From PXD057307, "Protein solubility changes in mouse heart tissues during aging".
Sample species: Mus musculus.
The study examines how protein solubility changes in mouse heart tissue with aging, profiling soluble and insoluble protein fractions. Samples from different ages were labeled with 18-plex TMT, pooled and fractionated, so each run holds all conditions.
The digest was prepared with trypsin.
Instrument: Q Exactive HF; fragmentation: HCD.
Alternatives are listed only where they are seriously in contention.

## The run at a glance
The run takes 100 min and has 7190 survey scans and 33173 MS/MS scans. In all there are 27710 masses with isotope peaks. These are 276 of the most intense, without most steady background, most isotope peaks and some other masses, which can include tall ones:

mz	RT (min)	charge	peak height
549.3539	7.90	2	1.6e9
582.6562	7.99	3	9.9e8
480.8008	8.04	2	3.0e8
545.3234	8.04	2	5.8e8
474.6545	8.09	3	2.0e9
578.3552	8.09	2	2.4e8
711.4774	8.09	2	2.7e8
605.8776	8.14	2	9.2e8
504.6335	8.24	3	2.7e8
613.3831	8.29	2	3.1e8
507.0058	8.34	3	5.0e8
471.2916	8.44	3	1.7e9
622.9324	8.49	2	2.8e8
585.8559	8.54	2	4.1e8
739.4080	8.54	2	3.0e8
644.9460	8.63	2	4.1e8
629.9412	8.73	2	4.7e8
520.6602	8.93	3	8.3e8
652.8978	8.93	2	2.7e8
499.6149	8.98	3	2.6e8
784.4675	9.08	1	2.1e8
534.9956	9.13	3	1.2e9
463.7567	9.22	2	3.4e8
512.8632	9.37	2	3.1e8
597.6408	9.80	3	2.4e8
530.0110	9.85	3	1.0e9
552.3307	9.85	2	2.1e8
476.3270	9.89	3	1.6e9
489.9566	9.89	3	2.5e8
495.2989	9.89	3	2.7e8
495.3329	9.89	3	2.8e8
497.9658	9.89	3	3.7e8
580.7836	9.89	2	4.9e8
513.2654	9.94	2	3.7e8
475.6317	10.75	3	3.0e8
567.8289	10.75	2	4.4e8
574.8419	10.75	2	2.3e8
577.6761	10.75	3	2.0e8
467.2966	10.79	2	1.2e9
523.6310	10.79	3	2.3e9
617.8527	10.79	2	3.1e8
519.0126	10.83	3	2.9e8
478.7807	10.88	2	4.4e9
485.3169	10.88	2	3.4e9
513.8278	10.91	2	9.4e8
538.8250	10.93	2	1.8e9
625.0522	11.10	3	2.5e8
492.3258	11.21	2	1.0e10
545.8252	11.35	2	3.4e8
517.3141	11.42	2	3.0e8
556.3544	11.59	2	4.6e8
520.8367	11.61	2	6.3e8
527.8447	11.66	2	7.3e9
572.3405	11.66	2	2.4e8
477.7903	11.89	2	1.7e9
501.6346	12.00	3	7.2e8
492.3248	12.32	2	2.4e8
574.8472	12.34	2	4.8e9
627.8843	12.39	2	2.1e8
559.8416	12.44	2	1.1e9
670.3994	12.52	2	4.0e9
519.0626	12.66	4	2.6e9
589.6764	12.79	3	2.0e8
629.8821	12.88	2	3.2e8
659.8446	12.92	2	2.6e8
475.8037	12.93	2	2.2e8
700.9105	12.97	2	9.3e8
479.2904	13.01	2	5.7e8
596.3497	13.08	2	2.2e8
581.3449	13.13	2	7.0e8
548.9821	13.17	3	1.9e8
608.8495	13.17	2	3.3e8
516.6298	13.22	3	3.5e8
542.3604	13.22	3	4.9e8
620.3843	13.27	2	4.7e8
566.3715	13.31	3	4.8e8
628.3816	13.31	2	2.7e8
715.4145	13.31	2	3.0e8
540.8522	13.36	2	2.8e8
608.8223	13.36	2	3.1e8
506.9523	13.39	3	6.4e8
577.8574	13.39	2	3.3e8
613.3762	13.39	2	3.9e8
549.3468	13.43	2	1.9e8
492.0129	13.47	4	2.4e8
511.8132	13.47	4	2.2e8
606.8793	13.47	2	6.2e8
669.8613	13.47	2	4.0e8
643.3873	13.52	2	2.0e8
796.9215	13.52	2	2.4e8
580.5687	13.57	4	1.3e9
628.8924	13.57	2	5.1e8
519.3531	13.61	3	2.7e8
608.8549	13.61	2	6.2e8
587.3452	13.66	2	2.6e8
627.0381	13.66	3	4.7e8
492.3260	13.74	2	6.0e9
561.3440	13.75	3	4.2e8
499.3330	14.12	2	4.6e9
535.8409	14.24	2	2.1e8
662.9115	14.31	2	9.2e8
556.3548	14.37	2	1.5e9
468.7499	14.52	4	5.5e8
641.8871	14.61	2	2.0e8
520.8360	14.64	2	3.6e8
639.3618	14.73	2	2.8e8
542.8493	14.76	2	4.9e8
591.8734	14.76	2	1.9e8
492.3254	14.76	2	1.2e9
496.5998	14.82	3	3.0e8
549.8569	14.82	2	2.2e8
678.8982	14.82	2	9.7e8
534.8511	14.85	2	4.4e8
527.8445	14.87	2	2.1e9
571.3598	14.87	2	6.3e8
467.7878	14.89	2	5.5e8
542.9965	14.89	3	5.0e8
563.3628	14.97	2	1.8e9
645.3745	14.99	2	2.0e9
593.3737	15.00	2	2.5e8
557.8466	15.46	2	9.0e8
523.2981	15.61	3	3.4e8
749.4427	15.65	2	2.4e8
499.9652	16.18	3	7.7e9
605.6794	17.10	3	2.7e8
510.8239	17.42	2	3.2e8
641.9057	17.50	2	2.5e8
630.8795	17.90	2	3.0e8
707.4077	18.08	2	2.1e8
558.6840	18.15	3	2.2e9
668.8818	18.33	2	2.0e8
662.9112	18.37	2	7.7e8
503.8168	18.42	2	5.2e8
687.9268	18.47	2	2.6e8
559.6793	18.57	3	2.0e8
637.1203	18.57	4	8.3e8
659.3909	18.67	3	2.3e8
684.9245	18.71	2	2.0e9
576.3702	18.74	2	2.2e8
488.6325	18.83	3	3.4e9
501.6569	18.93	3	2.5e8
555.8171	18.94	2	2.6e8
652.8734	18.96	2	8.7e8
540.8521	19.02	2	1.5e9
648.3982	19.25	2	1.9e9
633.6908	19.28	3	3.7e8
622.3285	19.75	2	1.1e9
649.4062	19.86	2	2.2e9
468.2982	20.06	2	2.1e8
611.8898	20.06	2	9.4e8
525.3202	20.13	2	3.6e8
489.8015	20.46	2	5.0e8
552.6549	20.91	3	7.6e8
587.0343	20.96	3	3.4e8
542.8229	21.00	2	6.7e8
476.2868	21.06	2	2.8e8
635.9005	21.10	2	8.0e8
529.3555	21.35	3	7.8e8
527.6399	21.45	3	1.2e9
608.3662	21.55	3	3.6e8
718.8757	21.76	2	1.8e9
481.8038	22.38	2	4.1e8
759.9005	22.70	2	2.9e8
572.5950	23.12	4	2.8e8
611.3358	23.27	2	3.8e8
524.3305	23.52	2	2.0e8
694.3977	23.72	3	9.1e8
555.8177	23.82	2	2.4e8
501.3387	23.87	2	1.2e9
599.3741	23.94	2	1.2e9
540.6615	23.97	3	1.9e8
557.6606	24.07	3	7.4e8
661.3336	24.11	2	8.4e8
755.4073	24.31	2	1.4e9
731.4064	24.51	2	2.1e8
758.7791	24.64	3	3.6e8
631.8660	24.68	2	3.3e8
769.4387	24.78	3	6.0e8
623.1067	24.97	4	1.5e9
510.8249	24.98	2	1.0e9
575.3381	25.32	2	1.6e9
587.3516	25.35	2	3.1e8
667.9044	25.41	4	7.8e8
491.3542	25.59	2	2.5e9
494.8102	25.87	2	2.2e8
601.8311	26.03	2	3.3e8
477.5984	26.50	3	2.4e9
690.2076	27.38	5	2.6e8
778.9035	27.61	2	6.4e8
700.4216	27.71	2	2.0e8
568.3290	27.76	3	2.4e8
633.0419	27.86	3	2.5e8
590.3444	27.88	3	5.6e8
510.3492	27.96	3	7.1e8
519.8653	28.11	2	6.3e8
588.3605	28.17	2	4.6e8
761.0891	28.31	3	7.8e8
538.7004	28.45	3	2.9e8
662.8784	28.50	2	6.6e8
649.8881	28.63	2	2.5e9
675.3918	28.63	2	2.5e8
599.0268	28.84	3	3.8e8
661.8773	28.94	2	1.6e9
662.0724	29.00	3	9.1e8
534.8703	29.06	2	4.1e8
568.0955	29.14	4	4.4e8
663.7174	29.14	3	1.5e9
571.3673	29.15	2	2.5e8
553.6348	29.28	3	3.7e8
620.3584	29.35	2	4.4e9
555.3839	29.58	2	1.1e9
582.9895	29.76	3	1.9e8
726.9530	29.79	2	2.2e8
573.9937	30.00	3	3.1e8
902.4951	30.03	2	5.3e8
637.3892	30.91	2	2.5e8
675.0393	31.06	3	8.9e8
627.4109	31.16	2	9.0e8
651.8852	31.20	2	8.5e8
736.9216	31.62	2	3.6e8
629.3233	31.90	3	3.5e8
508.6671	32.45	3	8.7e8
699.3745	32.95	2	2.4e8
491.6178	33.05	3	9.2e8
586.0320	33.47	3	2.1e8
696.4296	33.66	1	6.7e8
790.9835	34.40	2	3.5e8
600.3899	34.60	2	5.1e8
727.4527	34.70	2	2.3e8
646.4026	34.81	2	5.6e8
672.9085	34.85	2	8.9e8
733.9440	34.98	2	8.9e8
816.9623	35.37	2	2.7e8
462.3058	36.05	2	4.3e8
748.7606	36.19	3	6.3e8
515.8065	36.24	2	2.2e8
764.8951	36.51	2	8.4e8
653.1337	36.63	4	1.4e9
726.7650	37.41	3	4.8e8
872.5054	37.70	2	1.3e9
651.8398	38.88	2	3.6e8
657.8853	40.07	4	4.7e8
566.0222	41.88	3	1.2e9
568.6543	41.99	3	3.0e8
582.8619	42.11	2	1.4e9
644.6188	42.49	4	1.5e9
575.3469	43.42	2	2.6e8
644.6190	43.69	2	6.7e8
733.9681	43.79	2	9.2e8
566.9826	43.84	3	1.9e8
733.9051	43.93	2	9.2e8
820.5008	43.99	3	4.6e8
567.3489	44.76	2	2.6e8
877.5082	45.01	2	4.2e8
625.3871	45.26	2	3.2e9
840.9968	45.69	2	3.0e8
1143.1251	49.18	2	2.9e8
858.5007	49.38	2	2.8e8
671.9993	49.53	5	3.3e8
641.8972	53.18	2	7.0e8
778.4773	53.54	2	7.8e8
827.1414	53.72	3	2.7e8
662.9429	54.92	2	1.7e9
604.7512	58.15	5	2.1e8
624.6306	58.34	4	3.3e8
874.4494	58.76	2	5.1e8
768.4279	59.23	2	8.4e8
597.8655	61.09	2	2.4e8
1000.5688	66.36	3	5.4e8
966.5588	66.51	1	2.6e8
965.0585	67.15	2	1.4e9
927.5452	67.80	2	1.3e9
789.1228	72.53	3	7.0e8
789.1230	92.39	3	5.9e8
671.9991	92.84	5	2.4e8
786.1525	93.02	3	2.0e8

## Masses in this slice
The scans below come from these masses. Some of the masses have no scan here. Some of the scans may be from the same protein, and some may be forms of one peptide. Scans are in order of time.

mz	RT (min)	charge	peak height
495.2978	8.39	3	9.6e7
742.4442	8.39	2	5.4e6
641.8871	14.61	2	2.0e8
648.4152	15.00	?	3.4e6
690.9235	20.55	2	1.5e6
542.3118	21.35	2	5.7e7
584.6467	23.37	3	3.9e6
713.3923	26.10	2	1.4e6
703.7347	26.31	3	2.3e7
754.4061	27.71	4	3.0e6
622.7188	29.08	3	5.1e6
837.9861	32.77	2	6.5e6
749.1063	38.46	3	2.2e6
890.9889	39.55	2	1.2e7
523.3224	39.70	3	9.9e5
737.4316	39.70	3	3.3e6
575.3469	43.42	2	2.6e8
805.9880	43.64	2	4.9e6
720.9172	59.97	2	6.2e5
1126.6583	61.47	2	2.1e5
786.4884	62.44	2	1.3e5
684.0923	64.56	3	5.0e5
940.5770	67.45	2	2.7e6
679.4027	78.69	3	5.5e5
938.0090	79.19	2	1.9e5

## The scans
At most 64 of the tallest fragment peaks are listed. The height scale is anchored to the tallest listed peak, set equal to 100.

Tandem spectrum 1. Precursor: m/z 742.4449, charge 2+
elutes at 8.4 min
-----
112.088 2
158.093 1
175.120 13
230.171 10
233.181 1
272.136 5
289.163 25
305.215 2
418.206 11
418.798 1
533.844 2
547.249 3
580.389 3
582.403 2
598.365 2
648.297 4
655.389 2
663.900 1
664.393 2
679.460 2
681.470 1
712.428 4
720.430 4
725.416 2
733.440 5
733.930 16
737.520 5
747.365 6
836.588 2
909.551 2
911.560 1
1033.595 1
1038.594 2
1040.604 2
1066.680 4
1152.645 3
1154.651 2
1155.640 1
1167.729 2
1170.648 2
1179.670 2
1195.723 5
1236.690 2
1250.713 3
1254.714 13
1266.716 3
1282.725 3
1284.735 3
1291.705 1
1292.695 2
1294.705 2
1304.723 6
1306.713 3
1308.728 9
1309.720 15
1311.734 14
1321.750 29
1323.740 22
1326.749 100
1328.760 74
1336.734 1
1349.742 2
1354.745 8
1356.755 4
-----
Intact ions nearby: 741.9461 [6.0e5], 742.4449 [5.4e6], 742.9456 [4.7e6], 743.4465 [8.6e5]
Proposed peptide: (tmtpro)-K(tmtpro)VTEENR - high
Source protein: Thrombospondin-1 (Thbs1, P35441)
Assignments: imm R-NH3 112.09; y1-NH3 158.09; y1 175.12; y2-NH3 272.14; y2 289.16; intact tag 305.22; y3 418.21; b4++ 533.84; y4 547.25; b5++ 598.37; y5 648.30; b6++ 655.39; precursor-H2O++ 733.44; precursor-NH3++ 733.93; b1 737.52; y6 747.37; b2 836.59; b4 1066.68; a5 1167.73; b5 1195.72

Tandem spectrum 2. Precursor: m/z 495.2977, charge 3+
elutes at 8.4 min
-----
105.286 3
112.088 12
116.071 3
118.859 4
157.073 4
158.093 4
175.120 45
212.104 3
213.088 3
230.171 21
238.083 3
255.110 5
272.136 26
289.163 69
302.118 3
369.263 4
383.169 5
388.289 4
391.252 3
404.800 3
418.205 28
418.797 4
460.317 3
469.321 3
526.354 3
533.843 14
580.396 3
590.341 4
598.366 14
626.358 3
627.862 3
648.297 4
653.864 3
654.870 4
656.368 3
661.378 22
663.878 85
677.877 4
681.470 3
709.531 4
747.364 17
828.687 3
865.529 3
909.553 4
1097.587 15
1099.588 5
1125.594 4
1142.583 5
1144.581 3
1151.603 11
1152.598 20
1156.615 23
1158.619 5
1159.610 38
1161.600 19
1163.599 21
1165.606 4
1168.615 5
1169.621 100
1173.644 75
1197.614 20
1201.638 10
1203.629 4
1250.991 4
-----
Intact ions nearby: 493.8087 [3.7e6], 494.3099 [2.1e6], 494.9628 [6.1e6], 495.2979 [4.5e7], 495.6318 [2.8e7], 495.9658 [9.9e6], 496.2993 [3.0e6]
The same neutral mass as scan 1, at another charge and at about the same time. Recurring here: that scan's b4++, b5++, y1, y2, y3, y5 and y6.
Proposed peptide: (tmtpro)-K(tmtpro)VTEENR - high
Source protein: Thrombospondin-1 (Thbs1, P35441)
Assignments: imm R-NH3 112.09; y1-NH3 158.09; y1 175.12; y2-NH3 272.14; y2 289.16; b1++ 369.26; y3 418.21; b2++ 418.80; b3-H2O++ 460.32; b3++ 469.32; b4++ 533.84; b5++ 598.37; y5 648.30; a1 709.53; y6 747.36

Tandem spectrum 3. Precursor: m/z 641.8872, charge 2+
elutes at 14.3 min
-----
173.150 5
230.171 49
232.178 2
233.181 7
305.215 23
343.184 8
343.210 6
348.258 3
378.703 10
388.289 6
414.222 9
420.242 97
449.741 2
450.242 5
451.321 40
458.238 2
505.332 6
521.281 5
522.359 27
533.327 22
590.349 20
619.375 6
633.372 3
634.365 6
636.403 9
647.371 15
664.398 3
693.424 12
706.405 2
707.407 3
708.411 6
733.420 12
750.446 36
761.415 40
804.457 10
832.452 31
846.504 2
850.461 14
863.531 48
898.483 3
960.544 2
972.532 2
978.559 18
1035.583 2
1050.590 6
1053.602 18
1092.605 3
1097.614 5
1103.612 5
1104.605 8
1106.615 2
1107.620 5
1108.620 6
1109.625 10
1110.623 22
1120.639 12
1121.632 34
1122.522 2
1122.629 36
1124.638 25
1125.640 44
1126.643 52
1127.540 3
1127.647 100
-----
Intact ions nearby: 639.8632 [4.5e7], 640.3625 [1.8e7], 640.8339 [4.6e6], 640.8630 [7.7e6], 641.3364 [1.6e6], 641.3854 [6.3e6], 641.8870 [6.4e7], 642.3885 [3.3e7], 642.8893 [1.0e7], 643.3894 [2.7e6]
Proposed peptide: (tmtpro)-DLGGNAK(tmtpro) - high
Source protein: Isocitrate dehydrogenase [NAD] subunit alpha, mitochondrial (Idh3a, Q9D6R2)
Assignments: intact tag 305.22; b1 420.24; y1 451.32; a2 505.33; y2 522.36; b2 533.33; b3 590.35; y3-NH3 619.38; precursor-NH3++ 633.37; y3 636.40; b4 647.37; y4 693.42; y5-NH3 733.42; y5 750.45; b5 761.42; a6 804.46; b6 832.45; y6-NH3 846.50; y6 863.53

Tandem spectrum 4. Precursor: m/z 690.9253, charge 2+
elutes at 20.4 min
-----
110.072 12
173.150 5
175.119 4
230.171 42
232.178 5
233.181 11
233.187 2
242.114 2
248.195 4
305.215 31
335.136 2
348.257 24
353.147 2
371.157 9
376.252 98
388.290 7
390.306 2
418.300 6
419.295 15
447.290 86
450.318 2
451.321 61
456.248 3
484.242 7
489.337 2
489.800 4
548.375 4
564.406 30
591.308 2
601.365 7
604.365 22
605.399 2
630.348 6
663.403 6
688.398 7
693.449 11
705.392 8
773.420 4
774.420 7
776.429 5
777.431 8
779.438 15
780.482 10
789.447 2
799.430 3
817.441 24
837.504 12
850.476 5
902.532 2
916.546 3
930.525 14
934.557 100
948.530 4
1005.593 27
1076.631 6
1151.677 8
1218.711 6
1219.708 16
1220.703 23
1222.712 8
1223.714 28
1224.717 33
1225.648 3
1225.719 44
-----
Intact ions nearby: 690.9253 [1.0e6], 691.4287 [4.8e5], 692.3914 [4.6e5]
Proposed peptide: (tmtpro)-AAPGSELK(tmtpro) - high
Source protein: Potassium channel tetramerisation domain containing 12b (Kctd12b, Q8C7J6)
Assignments: internal PGS 242.11; intact tag 305.22; a1 348.26; internal PGSE 371.16; b1 376.25; a2 419.30; b2 447.29; y1 451.32; internal PGSEL 484.24; y2 564.41; b4 601.37; b5 688.40; y3 693.45; y4 780.48; a6 789.45; b6-H2O 799.43; b6 817.44; y5 837.50; a7 902.53; y6-H2O 916.55; b7 930.53; y6 934.56; y7 1005.59

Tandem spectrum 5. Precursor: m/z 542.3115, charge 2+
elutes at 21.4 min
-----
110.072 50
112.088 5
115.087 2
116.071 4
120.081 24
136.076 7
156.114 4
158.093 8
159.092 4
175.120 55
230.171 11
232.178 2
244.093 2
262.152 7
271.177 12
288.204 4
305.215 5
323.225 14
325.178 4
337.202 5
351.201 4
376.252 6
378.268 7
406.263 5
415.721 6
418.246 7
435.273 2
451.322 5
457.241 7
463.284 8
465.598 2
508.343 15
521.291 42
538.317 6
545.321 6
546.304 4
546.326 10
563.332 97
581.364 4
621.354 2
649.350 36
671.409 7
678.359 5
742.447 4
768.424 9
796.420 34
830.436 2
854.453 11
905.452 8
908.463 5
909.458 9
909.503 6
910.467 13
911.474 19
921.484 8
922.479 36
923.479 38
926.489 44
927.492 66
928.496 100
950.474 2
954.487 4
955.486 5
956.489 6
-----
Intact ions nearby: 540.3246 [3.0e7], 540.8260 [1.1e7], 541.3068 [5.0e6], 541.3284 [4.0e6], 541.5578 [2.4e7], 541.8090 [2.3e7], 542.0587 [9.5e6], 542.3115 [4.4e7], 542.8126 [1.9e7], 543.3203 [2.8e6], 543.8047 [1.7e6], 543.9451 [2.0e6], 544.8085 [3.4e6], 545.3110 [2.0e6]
Proposed peptide: (tmtpro)-TDFAGLR - medium
Source protein: Slit homolog 2 protein (Slit2, B7ZNW9), if the peptide is right
Assignments: imm R-NH3 112.09; imm F 120.08; y1-NH3 158.09; y1 175.12; y2-NH3 271.18; y2 288.20; intact tag 305.22; a1 378.27; b1 406.26; b2 521.29; y5-NH3 546.30; y5 563.33; y6 678.36; a5 768.42; b5 796.42; b6 909.50

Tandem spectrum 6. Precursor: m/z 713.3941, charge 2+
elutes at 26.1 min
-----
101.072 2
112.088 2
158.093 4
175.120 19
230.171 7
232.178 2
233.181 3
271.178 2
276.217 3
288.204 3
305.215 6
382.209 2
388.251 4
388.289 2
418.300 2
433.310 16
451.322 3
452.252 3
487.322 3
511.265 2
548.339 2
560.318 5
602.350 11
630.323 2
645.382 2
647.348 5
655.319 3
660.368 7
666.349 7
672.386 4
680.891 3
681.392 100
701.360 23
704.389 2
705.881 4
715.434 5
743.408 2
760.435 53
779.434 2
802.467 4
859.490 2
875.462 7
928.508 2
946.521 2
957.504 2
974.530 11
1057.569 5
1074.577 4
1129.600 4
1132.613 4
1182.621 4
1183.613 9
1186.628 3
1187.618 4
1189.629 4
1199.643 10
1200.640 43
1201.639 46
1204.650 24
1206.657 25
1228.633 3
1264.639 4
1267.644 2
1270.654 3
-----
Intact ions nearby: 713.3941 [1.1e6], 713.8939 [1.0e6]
Proposed peptide: (tmtpro)-M(ox)VDLSGSQLR - high
Source protein: Leucine-rich repeat-containing protein 10 (Lrrc10, Q8K3W2)
Assignments: imm Q 101.07; imm R-NH3 112.09; y1-NH3 158.09; y1 175.12; y2-NH3 271.18; y2 288.20; intact tag 305.22; b1 452.25; b2-CH4SO 487.32; y5 560.32; b3-CH4SO 602.35; y6-NH3 630.32; y6 647.35; b3 666.35; precursor-CH4SO++ 681.39; precursor-H2O++ 704.39; b4-CH4SO 715.43; y7-NH3 743.41; y7 760.44; b4 779.43; b5-CH4SO 802.47; b6-CH4SO 859.49; y8 875.46; b7-CH4SO 946.52; y9-NH3 957.50; y9 974.53; b8-CH4SO 1074.58

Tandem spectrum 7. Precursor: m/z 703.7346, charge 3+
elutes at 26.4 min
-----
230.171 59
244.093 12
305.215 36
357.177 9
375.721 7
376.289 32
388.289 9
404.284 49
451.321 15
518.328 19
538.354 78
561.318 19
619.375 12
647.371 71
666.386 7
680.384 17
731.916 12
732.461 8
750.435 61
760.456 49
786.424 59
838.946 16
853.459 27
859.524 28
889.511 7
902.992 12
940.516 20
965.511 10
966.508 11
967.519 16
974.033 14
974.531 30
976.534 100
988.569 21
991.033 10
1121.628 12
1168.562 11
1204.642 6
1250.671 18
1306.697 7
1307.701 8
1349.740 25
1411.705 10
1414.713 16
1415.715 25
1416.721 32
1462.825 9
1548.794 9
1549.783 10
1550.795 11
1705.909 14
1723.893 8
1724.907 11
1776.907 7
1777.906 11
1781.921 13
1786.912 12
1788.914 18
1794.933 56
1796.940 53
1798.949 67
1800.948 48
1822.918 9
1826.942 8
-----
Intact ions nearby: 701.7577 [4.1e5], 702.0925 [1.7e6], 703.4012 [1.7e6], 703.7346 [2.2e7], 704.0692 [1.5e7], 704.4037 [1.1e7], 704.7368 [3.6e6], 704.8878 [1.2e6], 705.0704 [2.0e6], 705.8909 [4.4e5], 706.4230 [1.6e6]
Proposed peptide: (tmtpro)-VNEIVETNRPDSK(tmtpro) - high
Source protein: 26S proteasome non-ATPase regulatory subunit 6 (Psmd6, Q99JI4)
Assignments: internal NE 244.09; intact tag 305.22; internal NEI 357.18; y4++ 375.72; a1 376.29; b1 404.28; y1 451.32; b2 518.33; y2 538.35; y7++ 561.32; a3 619.38; b3 647.37; b9++ 680.38; y10++ 731.92; a4 732.46; y4 750.44; b4 760.46; b11++ 786.42; y12++ 853.46; b5 859.52; y5-NH3 889.51; b6 988.57; y7 1121.63; y8 1250.67; y9 1349.74; y10 1462.83; y12 1705.91

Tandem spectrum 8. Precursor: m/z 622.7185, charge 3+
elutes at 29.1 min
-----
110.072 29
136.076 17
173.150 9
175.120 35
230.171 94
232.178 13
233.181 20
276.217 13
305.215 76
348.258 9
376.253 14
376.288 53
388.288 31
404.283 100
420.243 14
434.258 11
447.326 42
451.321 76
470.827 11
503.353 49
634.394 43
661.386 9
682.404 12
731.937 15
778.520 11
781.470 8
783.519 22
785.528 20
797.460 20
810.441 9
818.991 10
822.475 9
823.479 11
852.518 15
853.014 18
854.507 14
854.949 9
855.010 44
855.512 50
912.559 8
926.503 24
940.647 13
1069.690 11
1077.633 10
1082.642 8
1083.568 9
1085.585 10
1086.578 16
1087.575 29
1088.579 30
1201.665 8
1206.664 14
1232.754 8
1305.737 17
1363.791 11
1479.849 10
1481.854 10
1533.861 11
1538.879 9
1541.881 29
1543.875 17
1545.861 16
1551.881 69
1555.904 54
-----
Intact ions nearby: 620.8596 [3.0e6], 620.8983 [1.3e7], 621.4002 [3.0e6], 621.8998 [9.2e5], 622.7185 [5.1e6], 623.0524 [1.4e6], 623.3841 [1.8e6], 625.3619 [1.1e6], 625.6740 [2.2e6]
Proposed peptide: (tmtpro)-VVMYEGK(tmtpro)K(tmtpro) - high
Source protein: Thrombospondin-1 (Thbs1, P35441)
Assignments: imm Y 136.08; intact tag 305.22; a1 376.29; b1 404.28; y1 451.32; y3++ 470.83; b2 503.35; b3 634.39; y6++ 682.40; y7++ 731.94; b4 797.46; b5 926.50; y3 940.65; y4 1069.69; y5 1232.75; y6 1363.79

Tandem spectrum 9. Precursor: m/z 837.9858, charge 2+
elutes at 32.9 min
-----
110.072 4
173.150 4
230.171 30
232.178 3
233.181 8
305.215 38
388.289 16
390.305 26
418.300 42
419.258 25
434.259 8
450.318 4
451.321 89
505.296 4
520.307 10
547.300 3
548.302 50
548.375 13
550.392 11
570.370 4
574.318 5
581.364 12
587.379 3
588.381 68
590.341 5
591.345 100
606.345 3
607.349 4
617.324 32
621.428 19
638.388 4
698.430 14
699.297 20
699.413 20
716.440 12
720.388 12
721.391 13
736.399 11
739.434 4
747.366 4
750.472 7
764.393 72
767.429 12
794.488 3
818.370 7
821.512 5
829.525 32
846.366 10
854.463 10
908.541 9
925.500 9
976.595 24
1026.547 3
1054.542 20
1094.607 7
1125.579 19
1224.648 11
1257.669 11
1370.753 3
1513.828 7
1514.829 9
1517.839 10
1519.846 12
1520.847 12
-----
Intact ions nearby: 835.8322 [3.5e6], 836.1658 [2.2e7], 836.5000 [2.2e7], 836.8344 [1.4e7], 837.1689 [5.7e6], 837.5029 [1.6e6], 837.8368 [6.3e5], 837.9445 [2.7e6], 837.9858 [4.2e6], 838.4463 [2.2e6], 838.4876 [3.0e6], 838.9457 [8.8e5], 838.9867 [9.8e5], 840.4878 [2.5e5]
Proposed peptide: (tmtpro)-IYGESAEAVK(tmtpro) - high
Source protein: RNA-binding protein FXR1 (Fxr1, Q61584)
Assignments: intact tag 305.22; a1 390.31; b1 418.30; y1 451.32; y2 550.39; b2 581.36; y3 621.43; b3 638.39; a4 739.43; y4 750.47; b4 767.43; y5 821.51; b5 854.46; y6 908.54; b6 925.50; a7 1026.55; b7 1054.54; y8 1094.61; b8 1125.58; b9 1224.65; y9 1257.67

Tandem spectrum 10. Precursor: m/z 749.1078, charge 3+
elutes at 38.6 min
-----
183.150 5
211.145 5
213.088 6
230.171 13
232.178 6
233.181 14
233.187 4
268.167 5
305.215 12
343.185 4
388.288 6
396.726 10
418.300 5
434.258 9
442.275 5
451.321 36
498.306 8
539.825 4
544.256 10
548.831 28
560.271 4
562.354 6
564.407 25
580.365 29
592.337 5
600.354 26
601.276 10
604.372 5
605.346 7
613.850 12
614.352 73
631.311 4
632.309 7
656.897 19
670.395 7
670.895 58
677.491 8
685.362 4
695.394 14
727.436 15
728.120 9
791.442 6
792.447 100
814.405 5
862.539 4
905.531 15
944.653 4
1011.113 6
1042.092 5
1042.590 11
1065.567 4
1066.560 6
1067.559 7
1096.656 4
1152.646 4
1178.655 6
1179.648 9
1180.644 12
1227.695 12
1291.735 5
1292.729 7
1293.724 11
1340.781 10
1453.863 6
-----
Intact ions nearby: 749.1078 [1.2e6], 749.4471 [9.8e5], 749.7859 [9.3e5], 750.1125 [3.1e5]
Proposed peptide: (tmtpro)-EK(tmtpro)ETMIIPDEK(tmtpro) - high
Source protein: Mimecan (Ogn, Q62000)
Assignments: internal IP-CO 183.15; internal IP 211.15; internal PD 213.09; intact tag 305.22; y4++ 396.73; b1 434.26; y1 451.32; b3++ 498.31; b4-H2O++ 539.83; b4++ 548.83; y2-H2O 562.35; y2 580.37; b5-H2O++ 605.35; b5++ 614.35; b6++ 670.90; y3 695.39; b7++ 727.44; y4 792.45; y5 905.53; b4 1096.66; b5 1227.70; b6 1340.78; b7 1453.86

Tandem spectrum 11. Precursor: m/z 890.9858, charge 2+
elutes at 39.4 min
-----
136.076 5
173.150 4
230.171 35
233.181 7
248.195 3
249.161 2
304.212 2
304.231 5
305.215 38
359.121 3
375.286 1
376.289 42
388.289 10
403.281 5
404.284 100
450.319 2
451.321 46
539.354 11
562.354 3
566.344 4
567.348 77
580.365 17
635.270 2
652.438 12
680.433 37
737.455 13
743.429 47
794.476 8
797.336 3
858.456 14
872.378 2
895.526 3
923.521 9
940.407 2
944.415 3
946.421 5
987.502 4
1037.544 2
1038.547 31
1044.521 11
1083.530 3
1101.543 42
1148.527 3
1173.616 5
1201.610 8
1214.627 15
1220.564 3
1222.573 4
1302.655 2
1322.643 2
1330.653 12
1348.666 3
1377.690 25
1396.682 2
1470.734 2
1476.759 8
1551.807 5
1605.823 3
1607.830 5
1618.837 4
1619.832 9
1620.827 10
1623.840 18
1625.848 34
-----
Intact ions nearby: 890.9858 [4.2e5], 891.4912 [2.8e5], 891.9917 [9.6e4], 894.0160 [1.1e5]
Proposed peptide: (tmtpro)-VYIGGEDYEK(tmtpro) - high
Source protein: Indolethylamine N-methyltransferase (Inmt, P40936)
Assignments: imm Y 136.08; intact tag 305.22; internal GGED 359.12; a1 376.29; b1 404.28; y1 451.32; a2 539.35; y2-H2O 562.35; b2 567.35; y2 580.37; a3 652.44; b3 680.43; b4 737.46; y3 743.43; b5 794.48; y4 858.46; a6 895.53; b6 923.52; y5 987.50; b7 1038.55; y6 1044.52; y7-H2O 1083.53; y7 1101.54; a8 1173.62; b8 1201.61; y8 1214.63; a9 1302.66; b9 1330.65; y9 1377.69

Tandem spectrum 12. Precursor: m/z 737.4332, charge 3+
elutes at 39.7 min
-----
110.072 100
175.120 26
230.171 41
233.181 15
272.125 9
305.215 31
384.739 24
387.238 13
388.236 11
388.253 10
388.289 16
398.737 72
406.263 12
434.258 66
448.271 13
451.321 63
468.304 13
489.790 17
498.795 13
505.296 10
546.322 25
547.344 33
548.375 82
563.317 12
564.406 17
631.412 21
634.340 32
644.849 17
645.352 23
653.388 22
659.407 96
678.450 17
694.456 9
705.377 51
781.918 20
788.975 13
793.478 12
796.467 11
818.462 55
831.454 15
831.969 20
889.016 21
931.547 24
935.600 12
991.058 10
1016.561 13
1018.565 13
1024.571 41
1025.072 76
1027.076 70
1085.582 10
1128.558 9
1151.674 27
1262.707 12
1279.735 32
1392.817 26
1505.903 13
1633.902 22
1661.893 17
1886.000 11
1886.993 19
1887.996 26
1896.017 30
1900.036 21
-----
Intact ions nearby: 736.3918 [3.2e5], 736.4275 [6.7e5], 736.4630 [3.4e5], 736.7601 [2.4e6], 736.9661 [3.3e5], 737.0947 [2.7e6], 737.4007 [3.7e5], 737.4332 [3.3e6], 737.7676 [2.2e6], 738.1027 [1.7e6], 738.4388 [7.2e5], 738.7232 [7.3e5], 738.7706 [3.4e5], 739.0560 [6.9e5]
Proposed peptide: (tmtpro)-EAEALIQSEQLSK(tmtpro)R - high
Source protein: Interferon induced protein with tetratricopeptide repeats 1B like 2 (Ifit1bl2, Q3U687)
Assignments: y1 175.12; internal AEA 272.13; intact tag 305.22; a1 406.26; b1 434.26; y5++ 468.30; b2 505.30; b3 634.34; y3 694.46; b4 705.38; y11++ 788.98; b5 818.46; y13++ 889.02; b6 931.55; y5 935.60; y7 1151.67; y8-NH3 1262.71; y8 1279.74; y9 1392.82; y10 1505.90

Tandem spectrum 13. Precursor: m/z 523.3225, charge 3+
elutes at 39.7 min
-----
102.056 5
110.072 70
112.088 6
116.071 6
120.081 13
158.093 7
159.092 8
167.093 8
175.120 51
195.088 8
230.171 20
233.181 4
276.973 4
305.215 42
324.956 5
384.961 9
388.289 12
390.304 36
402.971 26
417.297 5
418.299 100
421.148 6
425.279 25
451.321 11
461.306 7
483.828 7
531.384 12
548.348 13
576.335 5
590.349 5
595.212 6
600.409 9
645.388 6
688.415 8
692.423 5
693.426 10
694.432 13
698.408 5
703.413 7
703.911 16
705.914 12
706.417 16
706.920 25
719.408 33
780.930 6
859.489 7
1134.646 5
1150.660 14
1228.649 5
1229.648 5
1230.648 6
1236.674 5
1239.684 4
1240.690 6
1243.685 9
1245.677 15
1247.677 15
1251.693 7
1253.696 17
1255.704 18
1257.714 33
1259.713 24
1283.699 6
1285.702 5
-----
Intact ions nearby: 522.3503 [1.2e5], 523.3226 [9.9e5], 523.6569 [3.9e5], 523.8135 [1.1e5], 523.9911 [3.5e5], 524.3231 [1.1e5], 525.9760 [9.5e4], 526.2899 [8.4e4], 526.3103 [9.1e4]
Proposed peptide: (tmtpro)-IWDLK(tmtpro)ER - medium
Source protein: Pre-mRNA-processing factor 19 (Prpf19, Q99KP6), if the peptide is right
Assignments: imm E 102.06; imm R-NH3 112.09; y1-NH3 158.09; imm W 159.09; y1 175.12; intact tag 305.22; a1 390.30; b1 418.30; y4++ 425.28; b6-H2O++ 688.42; b3 719.41; y6 1150.66

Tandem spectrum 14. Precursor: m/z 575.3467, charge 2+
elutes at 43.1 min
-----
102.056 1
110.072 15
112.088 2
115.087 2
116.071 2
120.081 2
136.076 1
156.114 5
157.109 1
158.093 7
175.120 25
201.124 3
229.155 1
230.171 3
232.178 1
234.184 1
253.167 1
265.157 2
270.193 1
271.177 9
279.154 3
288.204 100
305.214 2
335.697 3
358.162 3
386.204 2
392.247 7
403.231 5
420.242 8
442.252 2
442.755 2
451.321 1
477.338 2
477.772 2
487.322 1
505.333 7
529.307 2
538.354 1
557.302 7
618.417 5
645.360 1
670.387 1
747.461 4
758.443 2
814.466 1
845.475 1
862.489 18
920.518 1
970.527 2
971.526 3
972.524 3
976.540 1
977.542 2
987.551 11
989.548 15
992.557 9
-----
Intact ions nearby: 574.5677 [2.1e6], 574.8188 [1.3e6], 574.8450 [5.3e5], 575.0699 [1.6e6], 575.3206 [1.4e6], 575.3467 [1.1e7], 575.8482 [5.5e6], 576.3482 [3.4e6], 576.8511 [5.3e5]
Proposed peptide: (tmtpro)-SILEDLR - medium; else (tmtpro)-SLLEDIR - very low
Source protein: Fibrinogen beta chain (Fgb, Q8K0E8) (or a close relative)
Assignments for the first candidate: imm E 102.06; imm R-NH3 112.09; y1-H2O 157.11; y1-NH3 158.09; y1 175.12; y2-H2O 270.19; y2-NH3 271.18; y2 288.20; intact tag 305.21; internal LED 358.16; y3-NH3 386.20; b1 392.25; y3 403.23; a2 477.34; b2-H2O 487.32; b2 505.33; b3 618.42; y5 645.36; b4 747.46; y6 758.44; b5 862.49

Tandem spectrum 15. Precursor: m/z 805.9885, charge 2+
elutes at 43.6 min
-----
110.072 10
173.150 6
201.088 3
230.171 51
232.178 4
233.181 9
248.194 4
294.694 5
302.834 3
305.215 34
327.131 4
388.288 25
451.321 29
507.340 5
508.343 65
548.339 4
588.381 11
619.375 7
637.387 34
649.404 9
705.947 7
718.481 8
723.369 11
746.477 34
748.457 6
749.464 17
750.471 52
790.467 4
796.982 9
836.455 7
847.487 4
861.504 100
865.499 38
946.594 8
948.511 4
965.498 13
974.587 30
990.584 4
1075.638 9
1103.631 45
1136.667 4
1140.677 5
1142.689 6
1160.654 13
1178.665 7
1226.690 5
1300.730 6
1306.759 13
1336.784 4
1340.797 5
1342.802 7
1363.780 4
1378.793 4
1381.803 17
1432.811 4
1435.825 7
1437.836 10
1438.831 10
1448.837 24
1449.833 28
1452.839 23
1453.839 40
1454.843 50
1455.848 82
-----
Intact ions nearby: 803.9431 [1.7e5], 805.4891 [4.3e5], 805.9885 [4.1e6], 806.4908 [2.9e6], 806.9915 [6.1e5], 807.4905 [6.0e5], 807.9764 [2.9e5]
Proposed peptide: (ac)-ASLK(tmtpro)DLEGK(tmtpro) - high
Source protein: Fatty acid-binding protein 5 (Fabp5, Q05816)
Assignments: b2 201.09; intact tag 305.22; y1 451.32; y2 508.34; internal K(tmtpro)D 548.34; y3-H2O 619.38; y3 637.39; y6++ 649.40; y7++ 705.95; a4 718.48; b4 746.48; internal SLK(tmtpro)D 748.46; y8++ 749.46; y4 750.47; internal K(tmtpro)DLE 790.47; precursor-H2O++ 796.98; y5-H2O 847.49; b5 861.50; y5 865.50; a6 946.59; b6 974.59; a7 1075.64; b7 1103.63; b8 1160.65

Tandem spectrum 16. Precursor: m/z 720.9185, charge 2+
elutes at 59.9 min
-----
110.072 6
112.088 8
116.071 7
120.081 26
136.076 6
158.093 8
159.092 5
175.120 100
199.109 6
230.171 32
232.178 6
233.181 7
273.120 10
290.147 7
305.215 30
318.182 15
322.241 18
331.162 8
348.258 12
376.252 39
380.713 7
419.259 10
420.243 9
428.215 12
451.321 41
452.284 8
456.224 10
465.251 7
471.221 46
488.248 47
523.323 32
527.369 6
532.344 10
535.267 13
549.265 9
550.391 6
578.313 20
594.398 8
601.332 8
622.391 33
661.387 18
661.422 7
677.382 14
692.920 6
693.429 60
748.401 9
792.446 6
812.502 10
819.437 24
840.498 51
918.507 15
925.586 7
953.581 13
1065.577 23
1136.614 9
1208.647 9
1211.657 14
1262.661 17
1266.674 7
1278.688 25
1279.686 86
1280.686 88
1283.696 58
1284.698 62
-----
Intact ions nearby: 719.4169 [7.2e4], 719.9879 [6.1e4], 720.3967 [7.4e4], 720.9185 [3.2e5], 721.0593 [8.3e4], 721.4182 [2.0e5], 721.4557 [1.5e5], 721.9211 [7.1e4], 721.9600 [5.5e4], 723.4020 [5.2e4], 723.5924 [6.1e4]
Proposed peptide: (tmtpro)-AFVAFIPTDR - high
Source protein: Leucine-rich repeat-containing protein 10 (Lrrc10, Q8K3W2)
Assignments: imm R-NH3 112.09; imm F 120.08; y1-NH3 158.09; y1 175.12; internal PT 199.11; y2-NH3 273.12; y2 290.15; intact tag 305.22; internal FVA 318.18; a1 348.26; b1 376.25; internal FVAF 465.25; y4-NH3 471.22; y4 488.25; b2 523.32; a3 594.40; y5 601.33; b3 622.39; b4 693.43; y6 748.40; a5 812.50; y7 819.44; b5 840.50; y8 918.51; a6 925.59; b6 953.58; y9 1065.58

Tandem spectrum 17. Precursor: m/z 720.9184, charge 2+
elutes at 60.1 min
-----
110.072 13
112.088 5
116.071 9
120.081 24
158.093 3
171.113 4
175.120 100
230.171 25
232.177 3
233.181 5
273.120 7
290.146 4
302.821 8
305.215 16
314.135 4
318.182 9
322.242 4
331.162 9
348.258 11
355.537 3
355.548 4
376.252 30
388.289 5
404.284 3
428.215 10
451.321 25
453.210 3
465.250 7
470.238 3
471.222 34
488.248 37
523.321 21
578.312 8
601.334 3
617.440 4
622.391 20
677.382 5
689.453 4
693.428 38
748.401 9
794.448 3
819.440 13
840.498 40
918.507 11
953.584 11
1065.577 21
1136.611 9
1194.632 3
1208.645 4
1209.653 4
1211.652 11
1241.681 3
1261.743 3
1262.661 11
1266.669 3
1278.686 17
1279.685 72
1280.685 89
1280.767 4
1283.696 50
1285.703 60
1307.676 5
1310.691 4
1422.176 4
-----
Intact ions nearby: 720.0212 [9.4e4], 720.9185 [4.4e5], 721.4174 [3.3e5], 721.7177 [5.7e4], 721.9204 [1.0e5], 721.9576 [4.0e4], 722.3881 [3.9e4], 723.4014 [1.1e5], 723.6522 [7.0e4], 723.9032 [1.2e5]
The same precursor as scan 16 and at about the same time. Shared peaks include scan 16's y1, y2, y4, y5, y6, y7, y8 and y9.
Proposed peptide: (tmtpro)-AFVAFIPTDR - high
Source protein: Leucine-rich repeat-containing protein 10 (Lrrc10, Q8K3W2)
Assignments: imm R-NH3 112.09; imm F 120.08; y1-NH3 158.09; internal VA 171.11; y1 175.12; y2-NH3 273.12; y2 290.15; intact tag 305.22; internal PTD 314.14; internal FVA 318.18; a1 348.26; b1 376.25; internal FVAF 465.25; y4-H2O 470.24; y4-NH3 471.22; y4 488.25; b2 523.32; y5 601.33; b3 622.39; b4 693.43; y6 748.40; y7 819.44; b5 840.50; y8 918.51; b6 953.58; y9 1065.58

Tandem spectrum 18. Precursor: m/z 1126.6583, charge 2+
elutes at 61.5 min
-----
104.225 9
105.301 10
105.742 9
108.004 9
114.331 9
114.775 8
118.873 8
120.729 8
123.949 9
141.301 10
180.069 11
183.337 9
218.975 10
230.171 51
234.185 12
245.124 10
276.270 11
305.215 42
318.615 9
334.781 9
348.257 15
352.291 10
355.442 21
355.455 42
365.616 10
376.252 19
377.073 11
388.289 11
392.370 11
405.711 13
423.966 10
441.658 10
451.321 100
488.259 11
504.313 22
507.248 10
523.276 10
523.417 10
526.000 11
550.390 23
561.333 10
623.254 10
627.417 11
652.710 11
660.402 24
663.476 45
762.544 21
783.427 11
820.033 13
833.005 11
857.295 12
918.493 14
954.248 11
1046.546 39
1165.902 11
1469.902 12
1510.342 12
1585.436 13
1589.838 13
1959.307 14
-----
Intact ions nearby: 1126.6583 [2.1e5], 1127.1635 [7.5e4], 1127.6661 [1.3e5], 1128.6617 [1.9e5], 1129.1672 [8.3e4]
Proposed peptide: (tmtpro)-AQGVEEGATETLVLVK(tmtpro) - high
Source protein: Inactive tyrosine-protein kinase 7 (Ptk7, Q8BKG3)
Assignments: intact tag 305.22; a1 348.26; b1 376.25; y1 451.32; b2 504.31; y2 550.39; b3 561.33; b4 660.40; y3 663.48; y4 762.54; b6 918.49; b8 1046.55; b13 1589.84

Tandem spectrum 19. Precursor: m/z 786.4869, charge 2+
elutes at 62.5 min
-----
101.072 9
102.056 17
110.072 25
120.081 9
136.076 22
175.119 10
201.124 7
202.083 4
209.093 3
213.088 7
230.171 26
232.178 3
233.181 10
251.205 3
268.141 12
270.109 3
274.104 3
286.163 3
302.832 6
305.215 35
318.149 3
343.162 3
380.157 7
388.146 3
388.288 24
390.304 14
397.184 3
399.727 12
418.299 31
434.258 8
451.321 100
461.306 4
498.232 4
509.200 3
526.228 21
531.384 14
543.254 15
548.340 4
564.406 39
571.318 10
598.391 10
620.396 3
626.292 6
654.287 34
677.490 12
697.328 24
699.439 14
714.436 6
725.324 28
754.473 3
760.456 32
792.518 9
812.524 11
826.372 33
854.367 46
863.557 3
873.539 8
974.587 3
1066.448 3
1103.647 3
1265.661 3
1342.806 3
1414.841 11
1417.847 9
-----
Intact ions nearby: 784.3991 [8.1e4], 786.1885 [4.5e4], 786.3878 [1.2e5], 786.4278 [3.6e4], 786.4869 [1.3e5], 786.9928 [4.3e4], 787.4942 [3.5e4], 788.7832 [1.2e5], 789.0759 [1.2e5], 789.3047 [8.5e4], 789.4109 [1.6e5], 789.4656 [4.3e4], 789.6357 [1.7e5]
Proposed peptide: (tmtpro)-LINDITFK(tmtpro) - high
Source protein: Apolipoprotein B-100 (Apob, E9Q414)
Assignments: imm F 120.08; intact tag 305.22; internal IND 343.16; a1 390.30; b1 418.30; y1 451.32; b2 531.38; y2 598.39; y3 699.44; b4 760.46; y4 812.52; b5 873.54; b6 974.59; b7-H2O 1103.65

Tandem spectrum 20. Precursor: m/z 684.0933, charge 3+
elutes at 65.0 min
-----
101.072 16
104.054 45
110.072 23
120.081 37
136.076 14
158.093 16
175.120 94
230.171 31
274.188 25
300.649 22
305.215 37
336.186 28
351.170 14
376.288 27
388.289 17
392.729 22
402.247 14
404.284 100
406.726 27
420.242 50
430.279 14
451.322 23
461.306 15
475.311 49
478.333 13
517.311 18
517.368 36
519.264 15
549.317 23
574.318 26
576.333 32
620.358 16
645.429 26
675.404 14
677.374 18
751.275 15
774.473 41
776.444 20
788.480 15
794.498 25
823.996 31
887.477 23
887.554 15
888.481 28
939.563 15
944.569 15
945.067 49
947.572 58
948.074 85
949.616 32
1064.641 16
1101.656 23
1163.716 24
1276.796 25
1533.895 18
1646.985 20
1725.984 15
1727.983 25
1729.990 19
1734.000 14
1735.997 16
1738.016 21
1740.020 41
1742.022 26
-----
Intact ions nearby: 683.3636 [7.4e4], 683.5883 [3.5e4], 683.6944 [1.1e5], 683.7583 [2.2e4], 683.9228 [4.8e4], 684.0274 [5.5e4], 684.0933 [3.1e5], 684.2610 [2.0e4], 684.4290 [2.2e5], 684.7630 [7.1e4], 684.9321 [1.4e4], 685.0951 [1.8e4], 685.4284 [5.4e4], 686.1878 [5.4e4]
Proposed peptide: (tmtpro)-VIQEIVDK(tmtpro)SGVVR - high
Source protein: RNA-binding protein FXR1 (Fxr1, Q61584)
Assignments: imm Q 101.07; y1-NH3 158.09; y1 175.12; y2 274.19; intact tag 305.22; a1 376.29; b1 404.28; y4 430.28; y6++ 475.31; y5 517.31; b2 517.37; b3 645.43; b4 774.47; y12++ 824.00; b5 887.55; y6 949.62; y7 1064.64; b7 1101.66; y8 1163.72; y9 1276.80; y11 1533.90; y12 1646.99

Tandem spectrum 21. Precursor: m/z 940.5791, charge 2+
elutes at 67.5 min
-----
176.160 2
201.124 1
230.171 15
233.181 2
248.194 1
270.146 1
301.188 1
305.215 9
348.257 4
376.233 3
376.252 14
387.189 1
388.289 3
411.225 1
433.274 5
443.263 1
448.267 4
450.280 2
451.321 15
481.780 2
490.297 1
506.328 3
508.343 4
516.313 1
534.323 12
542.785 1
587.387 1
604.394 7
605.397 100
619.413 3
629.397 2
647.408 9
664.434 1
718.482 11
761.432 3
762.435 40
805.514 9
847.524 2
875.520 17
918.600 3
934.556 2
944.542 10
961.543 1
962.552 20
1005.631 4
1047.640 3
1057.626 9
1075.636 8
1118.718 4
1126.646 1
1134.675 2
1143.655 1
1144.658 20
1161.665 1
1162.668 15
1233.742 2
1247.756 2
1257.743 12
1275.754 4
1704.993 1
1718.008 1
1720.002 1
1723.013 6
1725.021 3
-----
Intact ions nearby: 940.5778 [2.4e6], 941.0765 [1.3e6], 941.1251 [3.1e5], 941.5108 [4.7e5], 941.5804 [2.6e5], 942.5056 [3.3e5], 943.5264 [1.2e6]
Proposed peptide: (tmtpro)-AGTLDLSLSLPGK(tmtpro) - high
Source protein: Thrombospondin-1 (Thbs1, P35441)
Assignments: internal LS 201.12; intact tag 305.22; a1 348.26; b1 376.25; internal GTLD 387.19; b2 433.27; y1 451.32; a3 506.33; y2 508.34; b3-H2O 516.31; b3 534.32; y3-H2O 587.39; y3 605.40; a4 619.41; b4-H2O 629.40; b4 647.41; y4 718.48; b5 762.44; y5 805.51; a6 847.52; b6 875.52; y6 918.60; a7 934.56; b7-H2O 944.54; b7 962.55; y7 1005.63; a8 1047.64; b8-H2O 1057.63; b8 1075.64; y8 1118.72; a9 1134.68; b9-H2O 1144.66; b9 1162.67; y9 1233.74; a10 1247.76; b10-H2O 1257.74; b10 1275.75

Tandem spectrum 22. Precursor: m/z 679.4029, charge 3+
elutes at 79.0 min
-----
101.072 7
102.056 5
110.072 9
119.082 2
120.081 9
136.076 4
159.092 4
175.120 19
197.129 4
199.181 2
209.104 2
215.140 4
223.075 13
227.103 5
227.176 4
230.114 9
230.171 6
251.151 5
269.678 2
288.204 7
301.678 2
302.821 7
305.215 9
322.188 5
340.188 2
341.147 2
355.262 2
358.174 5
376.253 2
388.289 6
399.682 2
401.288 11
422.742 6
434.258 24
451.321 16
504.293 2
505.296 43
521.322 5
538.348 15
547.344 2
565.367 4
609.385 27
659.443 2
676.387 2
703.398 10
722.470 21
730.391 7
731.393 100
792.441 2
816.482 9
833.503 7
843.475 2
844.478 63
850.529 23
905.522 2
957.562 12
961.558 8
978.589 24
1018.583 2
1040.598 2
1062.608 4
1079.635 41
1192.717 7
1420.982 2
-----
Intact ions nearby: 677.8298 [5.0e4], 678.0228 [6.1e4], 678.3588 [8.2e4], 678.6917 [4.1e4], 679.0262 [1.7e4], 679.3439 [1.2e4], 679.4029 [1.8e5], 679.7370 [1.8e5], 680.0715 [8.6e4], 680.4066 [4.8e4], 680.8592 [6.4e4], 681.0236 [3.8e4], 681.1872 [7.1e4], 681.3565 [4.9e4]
Proposed peptide: (tmtpro)-EAPELITQQLAHLLR - high
Source protein: Protein prune homolog 2 (Prune2, Q52KR3)
Assignments: imm Q 101.07; imm E 102.06; imm H 110.07; y1 175.12; internal IT-H2O 197.13; internal LI-CO 199.18; internal AH 209.10; internal IT 215.14; internal PE 227.10; internal LI 227.18; internal TQ 230.11; internal HL 251.15; y4++ 269.68; y2 288.20; intact tag 305.22; internal LAH 322.19; internal PEL 340.19; internal TQQ 358.17; y3 401.29; b1 434.26; b2 505.30; y4-NH3 521.32; y4 538.35; y5 609.39; a4 703.40; y6 722.47; b4 731.39; a5 816.48; y7-NH3 833.50; b5 844.48; y7 850.53; b6 957.56; y8-NH3 961.56; y8 978.59; b7-H2O 1040.60; y9-NH3 1062.61; y9 1079.64; y10 1192.72

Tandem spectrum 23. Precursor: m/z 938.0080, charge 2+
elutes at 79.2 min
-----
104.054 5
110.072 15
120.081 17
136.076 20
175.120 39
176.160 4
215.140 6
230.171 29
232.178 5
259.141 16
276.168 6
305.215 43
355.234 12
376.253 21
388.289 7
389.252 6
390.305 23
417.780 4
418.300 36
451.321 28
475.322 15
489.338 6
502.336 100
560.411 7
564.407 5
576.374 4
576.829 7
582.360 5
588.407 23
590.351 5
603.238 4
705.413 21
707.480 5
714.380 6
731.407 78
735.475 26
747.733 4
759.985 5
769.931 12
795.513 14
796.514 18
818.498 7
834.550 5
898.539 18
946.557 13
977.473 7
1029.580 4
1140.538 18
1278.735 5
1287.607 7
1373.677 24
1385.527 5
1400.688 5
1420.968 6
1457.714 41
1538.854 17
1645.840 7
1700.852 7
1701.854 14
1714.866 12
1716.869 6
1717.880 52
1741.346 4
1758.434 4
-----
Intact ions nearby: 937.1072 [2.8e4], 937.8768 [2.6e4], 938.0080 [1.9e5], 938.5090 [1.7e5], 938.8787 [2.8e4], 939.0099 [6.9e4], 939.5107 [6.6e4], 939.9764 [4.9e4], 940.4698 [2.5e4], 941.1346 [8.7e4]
Proposed peptide: (tmtpro)-IGLFYMDNDLITR - high
Source protein: 26S proteasome non-ATPase regulatory subunit 6 (Psmd6, Q99JI4)
Assignments: imm M 104.05; imm F 120.08; imm Y 136.08; y1 175.12; internal IT 215.14; y2-NH3 259.14; y2 276.17; intact tag 305.22; y3 389.25; a1 390.31; b1 418.30; b2 475.32; y4 502.34; a3 560.41; b3 588.41; a4 707.48; y6-NH3 714.38; y6 731.41; b4 735.48; b5 898.54; y8 977.47; b6 1029.58; y9 1140.54; y10 1287.61; b9 1373.68; y11 1400.69; y12 1457.71

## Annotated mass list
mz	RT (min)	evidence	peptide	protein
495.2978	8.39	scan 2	(tmtpro)-K(tmtpro)VTEENR	Thbs1
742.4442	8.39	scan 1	(tmtpro)-K(tmtpro)VTEENR	Thbs1
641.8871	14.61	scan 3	(tmtpro)-DLGGNAK(tmtpro)	Idh3a
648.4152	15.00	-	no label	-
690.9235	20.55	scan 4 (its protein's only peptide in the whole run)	(tmtpro)-AAPGSELK(tmtpro)	Kctd12b (rests on one peptide)
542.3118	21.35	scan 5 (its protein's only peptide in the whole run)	(tmtpro)-TDFAGLR (uncertain)	Slit2, if the peptide is right (rests on one peptide)
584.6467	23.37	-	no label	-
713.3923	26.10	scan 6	(tmtpro)-M(ox)VDLSGSQLR	Lrrc10
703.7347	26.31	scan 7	(tmtpro)-VNEIVETNRPDSK(tmtpro)	Psmd6
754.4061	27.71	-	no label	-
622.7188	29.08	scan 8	(tmtpro)-VVMYEGK(tmtpro)K(tmtpro)	Thbs1
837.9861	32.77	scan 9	(tmtpro)-IYGESAEAVK(tmtpro)	Fxr1
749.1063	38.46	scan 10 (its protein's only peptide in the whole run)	(tmtpro)-EK(tmtpro)ETMIIPDEK(tmtpro)	Ogn (rests on one peptide)
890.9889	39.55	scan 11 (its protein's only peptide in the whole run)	(tmtpro)-VYIGGEDYEK(tmtpro)	Inmt (rests on one peptide)
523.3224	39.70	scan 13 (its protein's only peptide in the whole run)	(tmtpro)-IWDLK(tmtpro)ER (uncertain)	Prpf19, if the peptide is right (rests on one peptide)
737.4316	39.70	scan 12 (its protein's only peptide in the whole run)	(tmtpro)-EAEALIQSEQLSK(tmtpro)R	Ifit1bl2 (rests on one peptide)
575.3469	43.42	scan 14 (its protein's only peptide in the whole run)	(tmtpro)-SILEDLR (I or L uncertain)	Fgb (or a close relative) (rests on one peptide)
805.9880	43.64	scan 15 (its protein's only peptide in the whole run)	(ac)-ASLK(tmtpro)DLEGK(tmtpro)	Fabp5 (rests on one peptide)
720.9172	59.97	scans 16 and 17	(tmtpro)-AFVAFIPTDR	Lrrc10
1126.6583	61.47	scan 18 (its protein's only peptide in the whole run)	(tmtpro)-AQGVEEGATETLVLVK(tmtpro)	Ptk7 (rests on one peptide)
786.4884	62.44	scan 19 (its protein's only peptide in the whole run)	(tmtpro)-LINDITFK(tmtpro)	Apob (rests on one peptide)
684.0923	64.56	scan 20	(tmtpro)-VIQEIVDK(tmtpro)SGVVR	Fxr1
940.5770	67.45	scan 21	(tmtpro)-AGTLDLSLSLPGK(tmtpro)	Thbs1
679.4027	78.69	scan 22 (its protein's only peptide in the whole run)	(tmtpro)-EAPELITQQLAHLLR	Prune2 (rests on one peptide)
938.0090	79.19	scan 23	(tmtpro)-IGLFYMDNDLITR	Psmd6

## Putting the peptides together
- Scans 1, 2, 8 and 21: 3 peptides of Thrombospondin-1 (Thbs1, P35441). These scans cover residues 125-137, 300-306 and 1123-1130 of its 1170 residues.
- Scans 6, 16 and 17: 2 peptides of Leucine-rich repeat-containing protein 10 (Lrrc10, Q8K3W2). These scans cover residues 7-16 and 33-42 of its 274 residues.
- Scans 7 and 23: 2 peptides of 26S proteasome non-ATPase regulatory subunit 6 (Psmd6, Q99JI4). These scans cover residues 147-159 and 350-362 of its 389 residues.
- Scans 9 and 20: 2 peptides of RNA-binding protein FXR1 (Fxr1, Q61584). These scans cover residues 264-273 and 303-315 of its 677 residues.